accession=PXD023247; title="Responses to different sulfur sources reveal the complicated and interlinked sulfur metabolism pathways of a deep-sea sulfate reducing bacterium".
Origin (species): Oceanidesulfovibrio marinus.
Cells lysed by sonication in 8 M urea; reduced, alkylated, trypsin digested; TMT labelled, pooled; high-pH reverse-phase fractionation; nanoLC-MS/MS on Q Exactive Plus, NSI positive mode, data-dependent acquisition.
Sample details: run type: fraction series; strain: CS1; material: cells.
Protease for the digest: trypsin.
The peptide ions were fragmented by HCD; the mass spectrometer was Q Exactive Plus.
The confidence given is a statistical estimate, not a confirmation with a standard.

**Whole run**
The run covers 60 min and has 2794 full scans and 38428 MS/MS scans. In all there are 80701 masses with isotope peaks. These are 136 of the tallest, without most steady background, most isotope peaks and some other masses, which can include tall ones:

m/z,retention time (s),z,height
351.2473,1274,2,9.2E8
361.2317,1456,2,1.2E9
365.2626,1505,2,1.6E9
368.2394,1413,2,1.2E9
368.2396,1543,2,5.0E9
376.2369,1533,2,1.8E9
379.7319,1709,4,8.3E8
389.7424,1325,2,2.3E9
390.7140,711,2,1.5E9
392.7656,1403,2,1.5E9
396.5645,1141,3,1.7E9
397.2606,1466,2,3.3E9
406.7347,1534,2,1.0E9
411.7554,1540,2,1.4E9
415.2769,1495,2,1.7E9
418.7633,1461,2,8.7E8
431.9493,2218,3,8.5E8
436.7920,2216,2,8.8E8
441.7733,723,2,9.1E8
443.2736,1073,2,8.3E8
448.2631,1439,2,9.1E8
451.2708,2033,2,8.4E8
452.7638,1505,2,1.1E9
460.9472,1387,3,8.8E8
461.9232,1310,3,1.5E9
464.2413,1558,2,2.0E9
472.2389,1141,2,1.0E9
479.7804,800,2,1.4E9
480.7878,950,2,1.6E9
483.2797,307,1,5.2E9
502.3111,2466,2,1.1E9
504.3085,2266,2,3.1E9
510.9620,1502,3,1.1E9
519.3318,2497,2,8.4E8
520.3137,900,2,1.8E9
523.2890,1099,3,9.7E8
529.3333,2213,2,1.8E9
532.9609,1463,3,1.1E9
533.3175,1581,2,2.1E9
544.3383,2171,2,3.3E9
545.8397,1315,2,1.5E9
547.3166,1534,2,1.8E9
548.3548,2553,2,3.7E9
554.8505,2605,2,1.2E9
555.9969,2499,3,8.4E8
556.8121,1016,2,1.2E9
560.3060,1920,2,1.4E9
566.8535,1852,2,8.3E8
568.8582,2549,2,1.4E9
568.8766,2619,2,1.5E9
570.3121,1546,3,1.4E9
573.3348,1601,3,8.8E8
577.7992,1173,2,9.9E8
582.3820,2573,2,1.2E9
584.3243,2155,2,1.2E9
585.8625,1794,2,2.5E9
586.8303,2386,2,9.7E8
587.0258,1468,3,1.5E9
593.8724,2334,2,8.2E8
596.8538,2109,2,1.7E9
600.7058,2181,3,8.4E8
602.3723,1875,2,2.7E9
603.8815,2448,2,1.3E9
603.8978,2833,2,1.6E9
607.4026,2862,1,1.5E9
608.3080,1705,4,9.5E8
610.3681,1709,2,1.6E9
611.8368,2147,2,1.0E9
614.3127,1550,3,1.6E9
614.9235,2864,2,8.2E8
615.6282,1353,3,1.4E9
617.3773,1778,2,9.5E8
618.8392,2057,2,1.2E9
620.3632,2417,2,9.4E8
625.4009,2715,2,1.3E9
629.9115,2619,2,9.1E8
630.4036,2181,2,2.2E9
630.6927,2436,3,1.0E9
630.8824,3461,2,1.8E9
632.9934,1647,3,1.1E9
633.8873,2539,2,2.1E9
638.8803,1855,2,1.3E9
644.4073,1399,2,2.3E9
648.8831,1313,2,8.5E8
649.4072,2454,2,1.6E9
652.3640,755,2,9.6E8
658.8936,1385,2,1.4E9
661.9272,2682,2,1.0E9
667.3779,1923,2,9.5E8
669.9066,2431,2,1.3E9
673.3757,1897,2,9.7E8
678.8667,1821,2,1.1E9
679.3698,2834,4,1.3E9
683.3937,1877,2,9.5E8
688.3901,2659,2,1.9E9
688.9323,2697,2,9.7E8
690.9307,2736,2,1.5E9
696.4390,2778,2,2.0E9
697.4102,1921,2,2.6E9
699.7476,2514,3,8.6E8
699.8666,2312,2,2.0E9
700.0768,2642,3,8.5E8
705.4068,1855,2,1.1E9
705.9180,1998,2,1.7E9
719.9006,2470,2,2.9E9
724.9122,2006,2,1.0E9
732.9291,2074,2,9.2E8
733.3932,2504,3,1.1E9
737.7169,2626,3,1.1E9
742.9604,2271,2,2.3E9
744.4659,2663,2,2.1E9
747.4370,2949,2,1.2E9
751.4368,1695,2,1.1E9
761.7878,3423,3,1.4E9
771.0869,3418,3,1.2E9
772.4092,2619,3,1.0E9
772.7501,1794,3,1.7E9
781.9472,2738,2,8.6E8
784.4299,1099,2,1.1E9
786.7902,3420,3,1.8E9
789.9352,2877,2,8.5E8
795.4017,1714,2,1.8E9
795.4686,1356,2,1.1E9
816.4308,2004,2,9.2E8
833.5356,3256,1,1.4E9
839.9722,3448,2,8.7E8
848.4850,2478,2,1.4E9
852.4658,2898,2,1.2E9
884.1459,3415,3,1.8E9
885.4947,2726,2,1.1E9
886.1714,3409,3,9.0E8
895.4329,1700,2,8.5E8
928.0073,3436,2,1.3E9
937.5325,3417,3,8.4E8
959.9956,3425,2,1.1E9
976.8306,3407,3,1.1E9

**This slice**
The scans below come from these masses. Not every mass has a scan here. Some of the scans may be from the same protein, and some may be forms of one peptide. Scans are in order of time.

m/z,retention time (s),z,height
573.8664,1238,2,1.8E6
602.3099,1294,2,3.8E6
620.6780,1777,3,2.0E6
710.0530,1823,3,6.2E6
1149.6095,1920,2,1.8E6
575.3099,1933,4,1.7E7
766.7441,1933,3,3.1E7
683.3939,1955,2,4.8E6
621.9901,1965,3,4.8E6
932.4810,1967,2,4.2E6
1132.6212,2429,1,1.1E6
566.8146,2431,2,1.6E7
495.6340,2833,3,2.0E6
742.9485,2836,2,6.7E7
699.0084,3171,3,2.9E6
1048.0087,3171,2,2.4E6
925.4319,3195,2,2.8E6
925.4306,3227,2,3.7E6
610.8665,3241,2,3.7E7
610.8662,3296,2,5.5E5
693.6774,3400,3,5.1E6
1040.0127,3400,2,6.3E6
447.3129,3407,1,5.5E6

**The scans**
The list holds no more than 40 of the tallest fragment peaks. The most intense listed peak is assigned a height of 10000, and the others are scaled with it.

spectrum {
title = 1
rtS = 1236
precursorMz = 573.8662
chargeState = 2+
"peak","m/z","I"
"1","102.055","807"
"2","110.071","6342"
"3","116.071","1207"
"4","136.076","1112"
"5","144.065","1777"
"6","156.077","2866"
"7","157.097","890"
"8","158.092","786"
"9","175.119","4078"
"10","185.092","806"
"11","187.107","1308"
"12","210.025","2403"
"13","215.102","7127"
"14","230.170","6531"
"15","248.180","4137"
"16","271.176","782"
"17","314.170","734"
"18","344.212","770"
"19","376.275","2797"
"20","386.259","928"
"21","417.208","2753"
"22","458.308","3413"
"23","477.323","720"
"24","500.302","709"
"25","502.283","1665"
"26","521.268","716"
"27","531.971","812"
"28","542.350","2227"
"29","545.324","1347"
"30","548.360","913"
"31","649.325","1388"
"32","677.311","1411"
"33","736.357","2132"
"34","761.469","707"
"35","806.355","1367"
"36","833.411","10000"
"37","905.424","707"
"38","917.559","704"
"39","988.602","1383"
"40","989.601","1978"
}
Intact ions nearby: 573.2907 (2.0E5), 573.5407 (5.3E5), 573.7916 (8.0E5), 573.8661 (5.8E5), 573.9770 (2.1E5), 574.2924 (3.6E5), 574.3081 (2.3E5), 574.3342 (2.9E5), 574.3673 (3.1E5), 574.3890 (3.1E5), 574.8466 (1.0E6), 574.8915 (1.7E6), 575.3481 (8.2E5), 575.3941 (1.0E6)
Explained peaks:
  230.170 cleaved tag
  376.275 y1
  386.259 b2
  477.323 y2
  500.302 b3
  548.360 y3
  761.469 y5
Sequences that fit:
1. [+229.1629]-GVNVATK[+229.1629] (0.75)
2. none of these (0.25)

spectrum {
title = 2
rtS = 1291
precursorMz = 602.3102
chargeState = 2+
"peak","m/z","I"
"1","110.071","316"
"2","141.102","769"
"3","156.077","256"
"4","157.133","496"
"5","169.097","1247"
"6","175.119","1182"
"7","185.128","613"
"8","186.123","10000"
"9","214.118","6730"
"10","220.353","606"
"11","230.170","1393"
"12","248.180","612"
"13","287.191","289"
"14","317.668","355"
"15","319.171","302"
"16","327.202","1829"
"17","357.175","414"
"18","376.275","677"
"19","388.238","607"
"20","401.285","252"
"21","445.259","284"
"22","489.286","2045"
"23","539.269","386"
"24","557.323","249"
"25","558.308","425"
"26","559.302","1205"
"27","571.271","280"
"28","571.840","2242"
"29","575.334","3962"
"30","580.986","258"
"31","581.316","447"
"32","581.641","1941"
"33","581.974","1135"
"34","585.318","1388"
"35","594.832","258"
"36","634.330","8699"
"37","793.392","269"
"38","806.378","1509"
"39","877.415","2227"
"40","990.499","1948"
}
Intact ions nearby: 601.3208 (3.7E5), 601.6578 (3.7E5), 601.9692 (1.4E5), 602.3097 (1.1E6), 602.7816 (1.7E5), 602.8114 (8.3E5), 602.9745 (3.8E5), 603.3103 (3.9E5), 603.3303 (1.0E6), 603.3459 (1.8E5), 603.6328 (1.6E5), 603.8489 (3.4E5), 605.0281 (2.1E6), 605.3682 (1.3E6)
Explained peaks:
  141.102 internal PA-CO
  157.133 internal IA-CO
  169.097 internal PA
  175.119 y1
  185.128 internal IA
  186.123 a2
  214.118 b2
  317.668 y6 2+
  319.171 y3
  327.202 b3
  357.175 internal IAGD
  634.330 y6
  806.378 y8
  877.415 y9
  990.499 y10
Sequences that fit:
1. NVIAGDPAFSGR (0.99)

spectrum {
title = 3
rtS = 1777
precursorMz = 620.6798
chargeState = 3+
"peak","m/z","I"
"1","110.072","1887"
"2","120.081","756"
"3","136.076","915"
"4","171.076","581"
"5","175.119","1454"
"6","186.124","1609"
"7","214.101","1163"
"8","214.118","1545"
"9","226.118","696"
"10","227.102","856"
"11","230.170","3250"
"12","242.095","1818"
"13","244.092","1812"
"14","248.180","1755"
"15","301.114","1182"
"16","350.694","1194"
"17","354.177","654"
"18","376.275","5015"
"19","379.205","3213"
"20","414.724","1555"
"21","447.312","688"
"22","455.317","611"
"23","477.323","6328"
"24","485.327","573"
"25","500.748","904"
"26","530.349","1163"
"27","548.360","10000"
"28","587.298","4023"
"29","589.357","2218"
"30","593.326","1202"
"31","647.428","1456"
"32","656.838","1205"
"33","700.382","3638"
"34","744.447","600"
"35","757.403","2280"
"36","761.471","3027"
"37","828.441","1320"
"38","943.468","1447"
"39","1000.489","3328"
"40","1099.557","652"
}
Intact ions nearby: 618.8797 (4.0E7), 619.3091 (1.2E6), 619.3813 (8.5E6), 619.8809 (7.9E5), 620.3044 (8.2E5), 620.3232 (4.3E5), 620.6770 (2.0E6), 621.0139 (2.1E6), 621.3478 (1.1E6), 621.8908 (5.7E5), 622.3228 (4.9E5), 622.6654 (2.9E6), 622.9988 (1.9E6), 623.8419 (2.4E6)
Explained peaks:
  186.124 internal VN-CO
  214.118 internal VN
  230.170 cleaved tag
  244.092 internal GAD
  301.114 internal DGGA
  376.275 y1
  477.323 y2
  530.349 y3-H2O
  548.360 y3
  587.298 b5
  647.428 y4
  700.382 b6
  744.447 y5-NH3
  757.403 b7
  761.471 y5
  828.441 b8
  943.468 b9
  1000.489 b10
  1099.557 b11
Sequences that fit:
1. [+229.1629]-GDGGALGADGVNVATK[+229.1629] (0.99)

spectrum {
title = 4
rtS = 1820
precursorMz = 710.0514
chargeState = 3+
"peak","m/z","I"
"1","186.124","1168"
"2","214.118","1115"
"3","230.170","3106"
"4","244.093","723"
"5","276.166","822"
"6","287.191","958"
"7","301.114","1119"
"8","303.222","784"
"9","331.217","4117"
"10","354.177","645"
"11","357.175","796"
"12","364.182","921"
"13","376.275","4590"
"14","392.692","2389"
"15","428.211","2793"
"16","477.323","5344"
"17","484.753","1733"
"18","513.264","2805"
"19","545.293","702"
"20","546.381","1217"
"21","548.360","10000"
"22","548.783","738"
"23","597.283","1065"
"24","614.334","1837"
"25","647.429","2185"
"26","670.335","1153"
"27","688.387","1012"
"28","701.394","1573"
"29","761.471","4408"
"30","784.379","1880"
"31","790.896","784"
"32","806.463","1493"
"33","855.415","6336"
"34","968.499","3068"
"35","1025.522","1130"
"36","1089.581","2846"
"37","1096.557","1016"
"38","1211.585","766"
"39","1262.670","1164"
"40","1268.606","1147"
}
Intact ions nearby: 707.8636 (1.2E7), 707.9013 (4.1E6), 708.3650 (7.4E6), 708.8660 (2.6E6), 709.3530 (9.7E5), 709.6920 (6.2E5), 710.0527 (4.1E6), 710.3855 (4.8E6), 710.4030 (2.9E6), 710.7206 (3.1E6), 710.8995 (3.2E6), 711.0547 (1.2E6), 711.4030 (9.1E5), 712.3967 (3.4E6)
Against scan 3, the neutral mass is about 268.11 Da heavier. Shared peaks include scan 3's y1, y2, y3, y4 and y5. Moved by the same mass: that scan's b5 to 855.415 (b9 here), b6 to 968.499 (b10 here), b7 to 1025.522 (b11 here), b8 to 1096.557 (b12 here), b9 to 1211.585 (b13 here).
Explained peaks:
  186.124 internal VN-CO
  214.118 internal VN
  230.170 cleaved tag
  244.093 internal GAD
  287.191 b1
  301.114 internal DGGA
  357.175 internal LGAD
  376.275 y1
  477.323 y2
  548.360 y3
  647.429 y4
  670.335 b6
  701.394 y13 2+
  761.471 y5
  784.379 b8
  855.415 b9
  968.499 b10
  1025.522 b11
  1096.557 b12
  1211.585 b13
  1268.606 b14
Sequences that fit:
1. [+229.1629]-GPGGGDGGALGADGVNVATK[+229.1629] (0.99)

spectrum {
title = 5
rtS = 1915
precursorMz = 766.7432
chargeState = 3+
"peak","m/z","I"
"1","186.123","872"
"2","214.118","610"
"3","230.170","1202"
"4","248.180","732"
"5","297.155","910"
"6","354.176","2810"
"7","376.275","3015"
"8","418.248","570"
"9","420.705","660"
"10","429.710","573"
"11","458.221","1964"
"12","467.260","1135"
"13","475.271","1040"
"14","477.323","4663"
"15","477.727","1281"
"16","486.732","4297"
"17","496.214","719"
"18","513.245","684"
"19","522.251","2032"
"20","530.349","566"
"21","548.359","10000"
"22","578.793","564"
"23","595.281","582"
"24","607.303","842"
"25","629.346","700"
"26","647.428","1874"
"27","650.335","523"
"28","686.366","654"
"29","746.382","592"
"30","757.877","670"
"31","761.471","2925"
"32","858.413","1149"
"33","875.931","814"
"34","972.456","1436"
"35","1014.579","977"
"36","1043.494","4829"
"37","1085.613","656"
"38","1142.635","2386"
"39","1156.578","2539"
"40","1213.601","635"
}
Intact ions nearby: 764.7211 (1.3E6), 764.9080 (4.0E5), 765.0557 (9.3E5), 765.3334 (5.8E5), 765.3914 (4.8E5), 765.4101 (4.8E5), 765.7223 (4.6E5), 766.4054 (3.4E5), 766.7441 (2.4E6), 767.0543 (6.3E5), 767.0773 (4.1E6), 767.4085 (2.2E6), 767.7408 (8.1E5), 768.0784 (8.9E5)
Compared with scan 4, this peptide measures about 170.08 Da heavier. The peaks in common include scan 4's y1, y2, y3, y4 and y5.
Explained peaks:
  186.123 internal VN-CO
  214.118 internal VN
  230.170 cleaved tag
  376.275 y1
  418.248 b2
  475.271 b3
  477.323 y2
  530.349 y3-H2O
  548.359 y3
  629.346 b5
  647.428 y4
  686.366 b6
  761.471 y5
  858.413 b8
  972.456 b10
  1014.579 y8
  1043.494 b11
  1085.613 y9
  1142.635 y10
  1156.578 b12
  1213.601 b13
Sequences that fit:
1. [+229.1629]-STGPGGGDGGALGAD[-18.0106]GVNVATK[+229.1629] (0.85)
2. none of these (0.15)

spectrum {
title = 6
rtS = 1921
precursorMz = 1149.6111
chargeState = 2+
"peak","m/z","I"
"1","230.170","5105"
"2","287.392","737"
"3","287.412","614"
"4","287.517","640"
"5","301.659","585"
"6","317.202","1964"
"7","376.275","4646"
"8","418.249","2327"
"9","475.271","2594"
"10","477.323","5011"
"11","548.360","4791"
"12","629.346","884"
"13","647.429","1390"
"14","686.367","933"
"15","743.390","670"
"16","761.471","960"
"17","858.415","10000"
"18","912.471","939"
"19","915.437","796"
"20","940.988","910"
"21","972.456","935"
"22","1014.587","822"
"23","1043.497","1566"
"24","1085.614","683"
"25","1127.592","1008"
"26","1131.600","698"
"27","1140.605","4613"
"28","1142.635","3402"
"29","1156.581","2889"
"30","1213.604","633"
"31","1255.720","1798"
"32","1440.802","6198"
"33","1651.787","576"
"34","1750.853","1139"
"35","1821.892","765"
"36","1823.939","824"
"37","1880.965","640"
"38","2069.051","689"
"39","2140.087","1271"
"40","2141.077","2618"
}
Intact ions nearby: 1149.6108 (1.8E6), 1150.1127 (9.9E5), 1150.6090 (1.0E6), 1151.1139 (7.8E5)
The same neutral mass as scan 5, at another charge and at about the same time. Shared peaks include that scan's y1, y2, y3, y4, y5, y8, y9 and y10.
Explained peaks:
  230.170 cleaved tag
  317.202 b1
  376.275 y1
  418.249 b2
  475.271 b3
  477.323 y2
  548.360 y3
  629.346 b5
  647.429 y4
  686.367 b6
  743.390 b7
  761.471 y5
  858.415 b8
  912.471 y19 2+
  915.437 b9
  940.988 y20 2+
  972.456 b10
  1014.587 y8
  1043.497 b11
  1085.614 y9
  1140.605 p-H2O 2+
  1142.635 y10
  1156.581 b12
  1213.604 b13
  1255.720 y11
  1440.802 y14
  1651.787 b18
  1750.853 b19
  1821.892 b20
  1823.939 y19
  1880.965 y20
Sequences that fit:
1. [+229.1629]-STGPGGGDGGALGAD[-18.0106]GVNVATK[+229.1629] (0.85)
2. none of these (0.15)

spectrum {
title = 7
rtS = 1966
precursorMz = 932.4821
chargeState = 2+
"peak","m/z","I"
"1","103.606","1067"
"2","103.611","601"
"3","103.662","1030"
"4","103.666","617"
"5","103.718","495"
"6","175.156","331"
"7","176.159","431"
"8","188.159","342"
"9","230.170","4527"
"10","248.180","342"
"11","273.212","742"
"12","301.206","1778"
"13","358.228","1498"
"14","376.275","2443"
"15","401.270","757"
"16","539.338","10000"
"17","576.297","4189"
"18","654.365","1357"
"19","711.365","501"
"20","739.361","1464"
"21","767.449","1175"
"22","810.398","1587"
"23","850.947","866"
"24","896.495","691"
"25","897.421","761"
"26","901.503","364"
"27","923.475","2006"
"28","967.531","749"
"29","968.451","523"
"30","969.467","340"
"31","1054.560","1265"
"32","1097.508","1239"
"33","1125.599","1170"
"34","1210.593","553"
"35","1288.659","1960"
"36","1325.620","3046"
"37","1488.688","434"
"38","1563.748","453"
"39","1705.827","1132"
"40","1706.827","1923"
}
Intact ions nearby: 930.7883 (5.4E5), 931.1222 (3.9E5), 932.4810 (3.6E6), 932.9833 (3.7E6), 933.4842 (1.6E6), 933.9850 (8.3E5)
Explained peaks:
  230.170 cleaved tag
  273.212 a1
  301.206 b1
  358.228 b2
  376.275 y1
  539.338 y2
  576.297 b3
  654.365 y3
  711.365 a4
  739.361 b4
  767.449 y4
  810.398 b5
  896.495 y5
  897.421 b6
  923.475 p-H2O 2+
  967.531 y6
  1054.560 y7
  1097.508 b8
  1125.599 y8
  1210.593 b9
  1288.659 y9
  1325.620 b10
  1488.688 b11
  1563.748 y11
Sequences that fit:
1. [+229.1629]-AGW[+31.9898]YASAEIDYK[+229.1629] (0.90)

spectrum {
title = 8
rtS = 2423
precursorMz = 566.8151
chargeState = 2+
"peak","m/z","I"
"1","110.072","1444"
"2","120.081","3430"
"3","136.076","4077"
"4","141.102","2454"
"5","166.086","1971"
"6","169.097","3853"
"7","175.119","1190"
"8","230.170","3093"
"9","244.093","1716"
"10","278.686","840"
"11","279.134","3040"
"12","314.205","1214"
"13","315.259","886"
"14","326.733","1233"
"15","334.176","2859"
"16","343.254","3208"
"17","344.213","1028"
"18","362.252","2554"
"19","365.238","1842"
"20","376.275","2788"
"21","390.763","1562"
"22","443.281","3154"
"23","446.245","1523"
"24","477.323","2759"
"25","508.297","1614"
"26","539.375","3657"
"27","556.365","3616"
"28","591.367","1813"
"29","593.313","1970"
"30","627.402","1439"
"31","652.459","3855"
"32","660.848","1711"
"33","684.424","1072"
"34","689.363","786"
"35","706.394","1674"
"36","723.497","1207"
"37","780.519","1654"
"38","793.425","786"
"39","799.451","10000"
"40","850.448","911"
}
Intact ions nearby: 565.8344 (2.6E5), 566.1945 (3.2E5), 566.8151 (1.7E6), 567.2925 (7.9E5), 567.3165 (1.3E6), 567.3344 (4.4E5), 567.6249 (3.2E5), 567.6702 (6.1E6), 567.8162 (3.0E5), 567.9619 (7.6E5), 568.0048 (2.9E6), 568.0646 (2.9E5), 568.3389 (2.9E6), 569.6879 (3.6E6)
Explained peaks:
  120.081 imm F
  166.086 y1
  230.170 cleaved tag
  244.093 internal AGD
  334.176 y3
  344.213 b1
  443.281 b2
  556.365 b3
  627.402 b4
  684.424 b5
  799.451 b6
Sequences that fit:
1. [+229.1629]-NVIAGDPAF (0.99)

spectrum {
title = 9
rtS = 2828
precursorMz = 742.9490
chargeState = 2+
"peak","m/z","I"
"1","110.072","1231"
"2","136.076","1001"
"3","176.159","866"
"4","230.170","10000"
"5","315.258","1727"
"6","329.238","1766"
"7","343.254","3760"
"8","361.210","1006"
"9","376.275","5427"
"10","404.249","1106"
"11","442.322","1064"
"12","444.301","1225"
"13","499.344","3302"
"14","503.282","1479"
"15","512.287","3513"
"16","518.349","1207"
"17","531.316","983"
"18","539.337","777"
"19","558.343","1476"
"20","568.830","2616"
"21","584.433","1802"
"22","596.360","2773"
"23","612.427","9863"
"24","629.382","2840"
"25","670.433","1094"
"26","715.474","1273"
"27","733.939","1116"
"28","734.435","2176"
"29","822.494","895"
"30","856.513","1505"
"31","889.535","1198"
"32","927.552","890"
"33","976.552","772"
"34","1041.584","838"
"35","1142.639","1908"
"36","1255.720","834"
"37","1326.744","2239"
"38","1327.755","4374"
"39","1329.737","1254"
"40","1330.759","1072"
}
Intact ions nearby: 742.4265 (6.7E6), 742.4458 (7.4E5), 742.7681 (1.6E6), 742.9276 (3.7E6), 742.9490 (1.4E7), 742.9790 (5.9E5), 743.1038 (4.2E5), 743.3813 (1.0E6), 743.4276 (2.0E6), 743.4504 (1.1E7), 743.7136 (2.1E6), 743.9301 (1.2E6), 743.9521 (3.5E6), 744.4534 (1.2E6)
Explained peaks:
  136.076 imm Y
  230.170 cleaved tag
  315.258 a1
  343.254 b1
  376.275 y1
  444.301 b2
  539.337 y2
  558.343 b3
  596.360 y3
  629.382 b4
  733.939 p-H2O 2+
  734.435 p-NH3 2+
  856.513 y5
  889.535 b6
  927.552 y6
  1041.584 y7
  1142.639 y8
Sequences that fit:
1. [+229.1629]-LTNAIFGYK[+229.1629] (0.99)

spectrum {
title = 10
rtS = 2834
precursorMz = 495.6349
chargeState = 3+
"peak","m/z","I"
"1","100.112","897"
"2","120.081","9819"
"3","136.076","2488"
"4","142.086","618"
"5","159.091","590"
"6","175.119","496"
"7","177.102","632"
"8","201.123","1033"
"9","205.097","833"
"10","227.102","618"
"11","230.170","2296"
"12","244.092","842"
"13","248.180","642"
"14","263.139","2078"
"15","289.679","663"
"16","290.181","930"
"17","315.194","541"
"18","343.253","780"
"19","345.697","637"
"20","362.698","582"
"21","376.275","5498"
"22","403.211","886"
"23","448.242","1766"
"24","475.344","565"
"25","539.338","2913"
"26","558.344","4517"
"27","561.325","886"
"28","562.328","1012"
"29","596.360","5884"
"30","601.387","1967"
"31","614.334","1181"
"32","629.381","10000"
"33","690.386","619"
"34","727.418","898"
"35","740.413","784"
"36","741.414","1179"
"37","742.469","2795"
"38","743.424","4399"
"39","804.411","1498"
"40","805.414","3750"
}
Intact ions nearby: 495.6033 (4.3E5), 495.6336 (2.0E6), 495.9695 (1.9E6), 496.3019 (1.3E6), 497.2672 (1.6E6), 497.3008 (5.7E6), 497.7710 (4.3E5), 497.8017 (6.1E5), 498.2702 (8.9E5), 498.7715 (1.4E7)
Same neutral mass as scan 9, at another charge and at about the same time. Shared peaks include scan 9's b1, b3, b4, y1, y2 and y3.
Explained peaks:
  120.081 imm F
  136.076 imm Y
  177.102 internal FG-CO
  205.097 internal FG
  230.170 cleaved tag
  343.253 b1
  376.275 y1
  539.338 y2
  558.344 b3
  596.360 y3
  601.387 a4
  629.381 b4
  742.469 b5
  743.424 y4
Sequences that fit:
1. [+229.1629]-LTNAIFGYK[+229.1629] (0.99)

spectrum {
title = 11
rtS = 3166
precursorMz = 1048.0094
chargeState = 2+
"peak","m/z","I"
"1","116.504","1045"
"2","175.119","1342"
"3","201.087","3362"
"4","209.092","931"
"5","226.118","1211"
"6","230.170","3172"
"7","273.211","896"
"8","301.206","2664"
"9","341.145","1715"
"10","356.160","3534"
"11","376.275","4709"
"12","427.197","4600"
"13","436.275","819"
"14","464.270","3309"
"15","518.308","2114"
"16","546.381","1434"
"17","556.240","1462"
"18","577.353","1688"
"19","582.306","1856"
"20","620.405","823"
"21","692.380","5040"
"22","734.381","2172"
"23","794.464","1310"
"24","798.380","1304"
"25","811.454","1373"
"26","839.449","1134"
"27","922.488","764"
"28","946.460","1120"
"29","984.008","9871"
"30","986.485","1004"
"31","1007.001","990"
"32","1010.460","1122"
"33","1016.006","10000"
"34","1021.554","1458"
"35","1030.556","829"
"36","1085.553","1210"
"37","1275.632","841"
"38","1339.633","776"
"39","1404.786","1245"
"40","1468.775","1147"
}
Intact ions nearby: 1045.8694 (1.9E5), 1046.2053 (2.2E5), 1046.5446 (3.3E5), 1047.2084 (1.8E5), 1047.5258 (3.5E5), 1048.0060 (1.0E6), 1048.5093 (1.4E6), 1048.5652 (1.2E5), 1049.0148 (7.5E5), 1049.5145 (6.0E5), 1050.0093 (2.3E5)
Explained peaks:
  175.119 y1
  230.170 cleaved tag
  273.211 a1
  301.206 b1
  436.275 a2
  464.270 b2
  518.308 y4-CH4SO
  577.353 b3
  582.306 y4
  692.380 b4
  734.381 y6-CH4SO
  798.380 y6
  811.454 a5
  839.449 b5
  922.488 b6-CH4SO
  946.460 y8-CH4SO
  986.485 b6
  1010.460 y8
  1016.006 p-CH4SO 2+
  1021.554 b7-CH4SO
  1085.553 b7
  1339.633 y11-CH4SO
Sequences that fit:
1. [+229.1629]-AYIDFM[+15.9949]VPDTDLM[+15.9949]FR (0.99)

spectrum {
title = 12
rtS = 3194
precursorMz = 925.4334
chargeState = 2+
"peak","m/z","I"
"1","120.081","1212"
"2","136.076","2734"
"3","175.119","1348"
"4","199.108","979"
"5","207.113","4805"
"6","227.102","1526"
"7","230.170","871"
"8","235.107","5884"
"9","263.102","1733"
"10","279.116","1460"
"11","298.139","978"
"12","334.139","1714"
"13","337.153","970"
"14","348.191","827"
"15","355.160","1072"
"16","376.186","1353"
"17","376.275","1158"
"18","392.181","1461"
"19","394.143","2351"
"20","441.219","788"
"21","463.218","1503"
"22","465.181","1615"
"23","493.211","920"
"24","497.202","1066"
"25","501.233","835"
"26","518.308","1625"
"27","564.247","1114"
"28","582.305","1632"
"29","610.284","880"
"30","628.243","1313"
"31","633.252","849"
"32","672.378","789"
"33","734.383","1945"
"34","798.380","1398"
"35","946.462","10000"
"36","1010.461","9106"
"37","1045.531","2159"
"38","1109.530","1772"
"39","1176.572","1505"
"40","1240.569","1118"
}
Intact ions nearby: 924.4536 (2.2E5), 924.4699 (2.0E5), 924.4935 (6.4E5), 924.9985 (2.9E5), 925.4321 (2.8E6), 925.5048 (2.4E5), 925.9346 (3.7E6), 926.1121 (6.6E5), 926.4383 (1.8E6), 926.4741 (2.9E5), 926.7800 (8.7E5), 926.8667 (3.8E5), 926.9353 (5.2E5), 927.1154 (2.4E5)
Compared with scan 11, the neutral mass is about 245.15 Da lighter. Shared peaks include scan 11's y1, y4, y6 and y8.
Explained peaks:
  120.081 imm F
  136.076 imm Y
  175.119 y1
  207.113 a2
  235.107 b2
  263.102 internal DF
  279.116 internal FM
  348.191 b3
  376.186 internal IDF
  392.181 internal YID
  394.143 internal DFM
  463.218 b4
  493.211 internal DFMV
  518.308 y4-CH4SO
  582.305 y4
  610.284 b5
  734.383 y6-CH4SO
  798.380 y6
  946.462 y8-CH4SO
  1010.461 y8
  1045.531 y9-CH4SO
  1109.530 y9
  1176.572 y10-CH4SO
  1240.569 y10
Sequences that fit:
1. AYIDFMVPDTDLM[+15.9949]FR (0.99)

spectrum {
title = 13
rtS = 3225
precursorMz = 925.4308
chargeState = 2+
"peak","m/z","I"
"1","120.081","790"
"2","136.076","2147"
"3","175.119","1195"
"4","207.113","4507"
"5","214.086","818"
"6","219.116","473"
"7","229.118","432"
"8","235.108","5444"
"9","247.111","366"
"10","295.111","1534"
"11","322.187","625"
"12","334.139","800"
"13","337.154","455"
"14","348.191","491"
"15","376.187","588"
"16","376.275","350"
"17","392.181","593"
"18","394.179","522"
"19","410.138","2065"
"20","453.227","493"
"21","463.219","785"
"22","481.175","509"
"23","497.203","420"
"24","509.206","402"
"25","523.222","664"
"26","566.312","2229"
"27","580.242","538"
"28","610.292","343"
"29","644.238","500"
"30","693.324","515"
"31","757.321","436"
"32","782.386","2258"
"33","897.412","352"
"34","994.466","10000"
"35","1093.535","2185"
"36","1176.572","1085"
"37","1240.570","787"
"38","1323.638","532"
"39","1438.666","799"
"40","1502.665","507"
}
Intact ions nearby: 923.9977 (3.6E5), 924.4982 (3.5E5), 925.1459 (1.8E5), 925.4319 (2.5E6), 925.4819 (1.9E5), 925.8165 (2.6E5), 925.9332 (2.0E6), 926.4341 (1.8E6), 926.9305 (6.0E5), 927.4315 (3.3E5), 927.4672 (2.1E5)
Same precursor as scan 12. A modification may sit on another residue here, which would move the fragments between the two sites. Recurring here: scan 12's b2, b3, b4, b5, y1 and y10.
Explained peaks:
  120.081 imm F
  136.076 imm Y
  175.119 y1
  207.113 a2
  219.116 internal M[+15.9949]V-CO
  229.118 internal ID
  235.108 b2
  247.111 internal M[+15.9949]V
  295.111 internal FM[+15.9949]
  322.187 y2
  348.191 b3
  376.187 internal IDF
  392.181 internal YID
  394.179 internal FM[+15.9949]V
  410.138 internal DFM[+15.9949]
  453.227 y3
  463.219 b4
  509.206 internal DFM[+15.9949]V
  523.222 internal IDFM[+15.9949]
  566.312 y4
  610.292 b5
  693.324 b6-CH4SO
  757.321 b6
  782.386 y6
  897.412 y7
  994.466 y8
  1093.535 y9
  1176.572 y10-CH4SO
  1240.570 y10
  1323.638 y11-CH4SO
  1438.666 y12-CH4SO
  1502.665 y12
Sequences that fit:
1. AYIDFM[+15.9949]VPDTDLMFR (0.99)

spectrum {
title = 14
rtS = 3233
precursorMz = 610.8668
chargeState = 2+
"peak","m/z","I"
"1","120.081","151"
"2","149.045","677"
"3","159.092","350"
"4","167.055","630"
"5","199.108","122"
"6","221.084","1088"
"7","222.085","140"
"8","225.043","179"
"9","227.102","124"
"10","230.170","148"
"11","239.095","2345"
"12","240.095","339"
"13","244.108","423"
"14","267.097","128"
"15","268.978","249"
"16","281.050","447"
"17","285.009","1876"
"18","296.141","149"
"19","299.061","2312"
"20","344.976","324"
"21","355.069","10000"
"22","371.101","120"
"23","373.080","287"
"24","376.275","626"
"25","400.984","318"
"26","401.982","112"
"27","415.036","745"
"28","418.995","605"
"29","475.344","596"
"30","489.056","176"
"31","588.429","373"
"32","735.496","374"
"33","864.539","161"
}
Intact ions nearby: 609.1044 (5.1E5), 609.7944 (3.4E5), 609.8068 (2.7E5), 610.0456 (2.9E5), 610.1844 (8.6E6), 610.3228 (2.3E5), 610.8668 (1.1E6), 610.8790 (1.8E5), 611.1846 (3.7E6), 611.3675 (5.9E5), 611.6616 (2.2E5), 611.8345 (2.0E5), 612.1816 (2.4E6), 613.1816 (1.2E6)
Explained peaks:
  120.081 imm F
  159.092 imm W
  230.170 cleaved tag
  244.108 b2
  376.275 y1
  475.344 y2
  588.429 y3
  735.496 y4
  864.539 y5
Sequences that fit:
1. WGLEFLVK[+229.1629] (0.90)

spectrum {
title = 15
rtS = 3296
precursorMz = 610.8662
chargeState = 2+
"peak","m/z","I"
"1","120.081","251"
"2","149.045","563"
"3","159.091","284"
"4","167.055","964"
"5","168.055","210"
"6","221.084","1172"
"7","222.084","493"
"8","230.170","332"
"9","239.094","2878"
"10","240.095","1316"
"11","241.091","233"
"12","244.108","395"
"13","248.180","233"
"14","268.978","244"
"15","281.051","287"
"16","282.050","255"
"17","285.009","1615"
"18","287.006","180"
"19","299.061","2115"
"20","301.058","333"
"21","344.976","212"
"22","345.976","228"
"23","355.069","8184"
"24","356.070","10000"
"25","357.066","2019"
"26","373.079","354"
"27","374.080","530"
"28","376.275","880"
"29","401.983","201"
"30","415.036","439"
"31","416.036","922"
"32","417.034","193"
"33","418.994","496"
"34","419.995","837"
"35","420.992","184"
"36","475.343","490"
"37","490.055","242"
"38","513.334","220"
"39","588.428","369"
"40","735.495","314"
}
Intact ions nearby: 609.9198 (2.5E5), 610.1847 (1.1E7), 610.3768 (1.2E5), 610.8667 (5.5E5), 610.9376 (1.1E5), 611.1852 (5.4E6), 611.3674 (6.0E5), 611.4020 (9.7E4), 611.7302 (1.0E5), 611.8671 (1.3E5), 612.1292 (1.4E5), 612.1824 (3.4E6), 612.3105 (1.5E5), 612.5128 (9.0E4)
The same precursor as scan 14. Shared peaks include scan 14's b2, y1, y2, y3 and y4.
Explained peaks:
  120.081 imm F
  159.091 imm W
  230.170 cleaved tag
  244.108 b2
  376.275 y1
  475.343 y2
  588.428 y3
  735.495 y4
Sequences that fit:
1. WGLEFLVK[+229.1629] (0.80)
2. none of these (0.20)

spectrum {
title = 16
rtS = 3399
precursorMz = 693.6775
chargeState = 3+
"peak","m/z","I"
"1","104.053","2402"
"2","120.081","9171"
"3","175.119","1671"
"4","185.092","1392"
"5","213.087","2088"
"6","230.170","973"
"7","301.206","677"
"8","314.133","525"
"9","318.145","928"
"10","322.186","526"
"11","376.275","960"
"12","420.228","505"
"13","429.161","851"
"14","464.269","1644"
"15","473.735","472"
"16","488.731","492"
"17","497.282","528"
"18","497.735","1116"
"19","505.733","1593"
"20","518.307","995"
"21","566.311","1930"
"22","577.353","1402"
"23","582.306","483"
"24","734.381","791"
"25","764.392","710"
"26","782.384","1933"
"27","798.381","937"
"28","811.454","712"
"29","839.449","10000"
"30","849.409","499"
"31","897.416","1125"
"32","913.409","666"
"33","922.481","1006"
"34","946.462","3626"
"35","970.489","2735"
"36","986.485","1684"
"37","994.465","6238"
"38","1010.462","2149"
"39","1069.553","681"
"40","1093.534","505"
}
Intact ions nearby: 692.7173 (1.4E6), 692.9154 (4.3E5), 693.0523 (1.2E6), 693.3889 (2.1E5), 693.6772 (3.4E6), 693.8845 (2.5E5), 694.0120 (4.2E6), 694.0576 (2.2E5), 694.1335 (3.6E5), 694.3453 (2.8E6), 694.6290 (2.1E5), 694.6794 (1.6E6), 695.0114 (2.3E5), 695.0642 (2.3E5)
Relative to scan 11, this peptide measures about 15.99 Da lighter. The peaks in common include scan 11's b1, b2, b3, b5, b6 and y1. Shifted by that mass: that scan's y4 to 566.311, y6 to 782.384, y8 to 994.465.
Explained peaks:
  104.053 imm M
  120.081 imm F
  175.119 y1
  185.092 internal PD-CO
  213.087 internal PD
  230.170 cleaved tag
  301.206 b1
  314.133 internal PDT
  322.186 y2
  429.161 internal PDTD
  464.269 b2
  488.731 y8-H2O 2+
  497.735 y8 2+
  566.311 y4
  577.353 b3
  782.384 y6
  811.454 a5
  839.449 b5
  897.416 y7
  922.481 b6-CH4SO
  986.485 b6
  994.465 y8
  1093.534 y9
Sequences that fit:
1. [+229.1629]-AYIDFM[+15.9949]VPDTDLMFR (0.90)
2. [+229.1629]-AYIDFMVPDTDLM[+15.9949]FR (0.10)

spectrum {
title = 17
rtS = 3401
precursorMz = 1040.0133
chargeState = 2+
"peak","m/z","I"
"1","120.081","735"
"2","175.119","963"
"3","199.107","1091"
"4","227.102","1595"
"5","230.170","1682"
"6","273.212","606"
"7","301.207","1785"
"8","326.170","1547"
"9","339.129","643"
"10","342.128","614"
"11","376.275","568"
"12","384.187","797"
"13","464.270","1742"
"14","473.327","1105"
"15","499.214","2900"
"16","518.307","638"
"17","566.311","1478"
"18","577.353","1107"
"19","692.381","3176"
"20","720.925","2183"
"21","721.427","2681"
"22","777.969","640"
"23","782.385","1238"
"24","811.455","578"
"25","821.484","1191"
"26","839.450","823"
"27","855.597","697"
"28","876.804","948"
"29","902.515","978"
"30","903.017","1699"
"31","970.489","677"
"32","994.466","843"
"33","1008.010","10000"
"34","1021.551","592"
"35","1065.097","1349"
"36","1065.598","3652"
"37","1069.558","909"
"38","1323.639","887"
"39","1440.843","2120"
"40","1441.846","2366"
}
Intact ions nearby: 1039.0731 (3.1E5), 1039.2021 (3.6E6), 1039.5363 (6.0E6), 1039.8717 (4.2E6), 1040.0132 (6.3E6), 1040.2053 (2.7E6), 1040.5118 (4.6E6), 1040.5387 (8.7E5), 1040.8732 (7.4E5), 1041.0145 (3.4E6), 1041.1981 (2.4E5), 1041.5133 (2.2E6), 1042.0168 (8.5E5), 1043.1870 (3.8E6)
The same neutral mass as scan 16, in a different charge state and at about the same time. The peaks in common include scan 16's b1, b2, b3, b5, y1, y4, y6 and y8.
Explained peaks:
  120.081 imm F
  175.119 y1
  230.170 cleaved tag
  273.212 a1
  301.207 b1
  464.270 b2
  566.311 y4
  577.353 b3
  692.381 b4
  782.385 y6
  811.455 a5
  839.450 b5
  994.466 y8
  1008.010 p-CH4SO 2+
  1021.551 b7-CH4SO
  1323.639 y11-CH4SO
Sequences that fit:
1. [+229.1629]-AYIDFM[+15.9949]VPDTDLMFR (0.99)

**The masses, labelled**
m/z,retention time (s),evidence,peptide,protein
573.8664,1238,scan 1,[+229.1629]-GVNVATK[+229.1629] (uncertain),"Outer membrane homotrimeric porin (A0A6P1ZL49), if the peptide is right"
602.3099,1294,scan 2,NVIAGDPAFSGR,Outer membrane homotrimeric porin (A0A6P1ZL49)
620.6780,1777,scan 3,[+229.1629]-GDGGALGADGVNVATK[+229.1629],Outer membrane homotrimeric porin (A0A6P1ZL49)
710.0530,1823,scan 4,[+229.1629]-GPGGGDGGALGADGVNVATK[+229.1629],Outer membrane homotrimeric porin (A0A6P1ZL49)
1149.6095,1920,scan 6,[+229.1629]-STGPGGGDGGALGAD[-18.0106]GVNVATK[+229.1629],Outer membrane homotrimeric porin (A0A6P1ZL49)
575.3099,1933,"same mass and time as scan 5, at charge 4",[+229.1629]-STGPGGGDGGALGAD[-18.0106]GVNVATK[+229.1629],Outer membrane homotrimeric porin (A0A6P1ZL49)
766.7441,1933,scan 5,[+229.1629]-STGPGGGDGGALGAD[-18.0106]GVNVATK[+229.1629],Outer membrane homotrimeric porin (A0A6P1ZL49)
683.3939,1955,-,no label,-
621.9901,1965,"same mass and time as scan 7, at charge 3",[+229.1629]-AGW[+31.9898]YASAEIDYK[+229.1629],Outer membrane homotrimeric porin (A0A6P1ZL49)
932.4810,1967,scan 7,[+229.1629]-AGW[+31.9898]YASAEIDYK[+229.1629],Outer membrane homotrimeric porin (A0A6P1ZL49)
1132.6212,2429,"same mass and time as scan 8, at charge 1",[+229.1629]-NVIAGDPAF,Outer membrane homotrimeric porin (A0A6P1ZL49)
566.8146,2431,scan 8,[+229.1629]-NVIAGDPAF,Outer membrane homotrimeric porin (A0A6P1ZL49)
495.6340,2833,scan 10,[+229.1629]-LTNAIFGYK[+229.1629],Outer membrane homotrimeric porin (A0A6P1ZL49)
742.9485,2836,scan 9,[+229.1629]-LTNAIFGYK[+229.1629],Outer membrane homotrimeric porin (A0A6P1ZL49)
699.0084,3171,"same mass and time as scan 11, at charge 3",[+229.1629]-AYIDFM[+15.9949]VPDTDLM[+15.9949]FR,Outer membrane homotrimeric porin (A0A6P1ZL49)
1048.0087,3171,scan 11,[+229.1629]-AYIDFM[+15.9949]VPDTDLM[+15.9949]FR,Outer membrane homotrimeric porin (A0A6P1ZL49)
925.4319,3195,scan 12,AYIDFMVPDTDLM[+15.9949]FR,Outer membrane homotrimeric porin (A0A6P1ZL49)
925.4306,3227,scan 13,AYIDFM[+15.9949]VPDTDLMFR,Outer membrane homotrimeric porin (A0A6P1ZL49)
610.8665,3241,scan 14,WGLEFLVK[+229.1629],Outer membrane homotrimeric porin (A0A6P1ZL49)
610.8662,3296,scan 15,WGLEFLVK[+229.1629] (uncertain),"Outer membrane homotrimeric porin (A0A6P1ZL49), if the peptide is right"
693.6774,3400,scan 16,[+229.1629]-AYIDFM[+15.9949]VPDTDLMFR (site uncertain),Outer membrane homotrimeric porin (A0A6P1ZL49)
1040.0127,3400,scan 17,[+229.1629]-AYIDFM[+15.9949]VPDTDLMFR,Outer membrane homotrimeric porin (A0A6P1ZL49)
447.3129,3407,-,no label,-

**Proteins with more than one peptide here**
- Scans 2, 3, 4, 5, 6, 7, 8, 9, 10, 11, 12, 13, 14, 16 and 17: 9 peptides of Outer membrane homotrimeric porin (DQK91_00960, A0A6P1ZL49). These scans cover residues 91-112, 114-128, 219-230, 316-327, 389-396 and 430-438 of its 534 residues. Scans 1 and 15 may belong here too.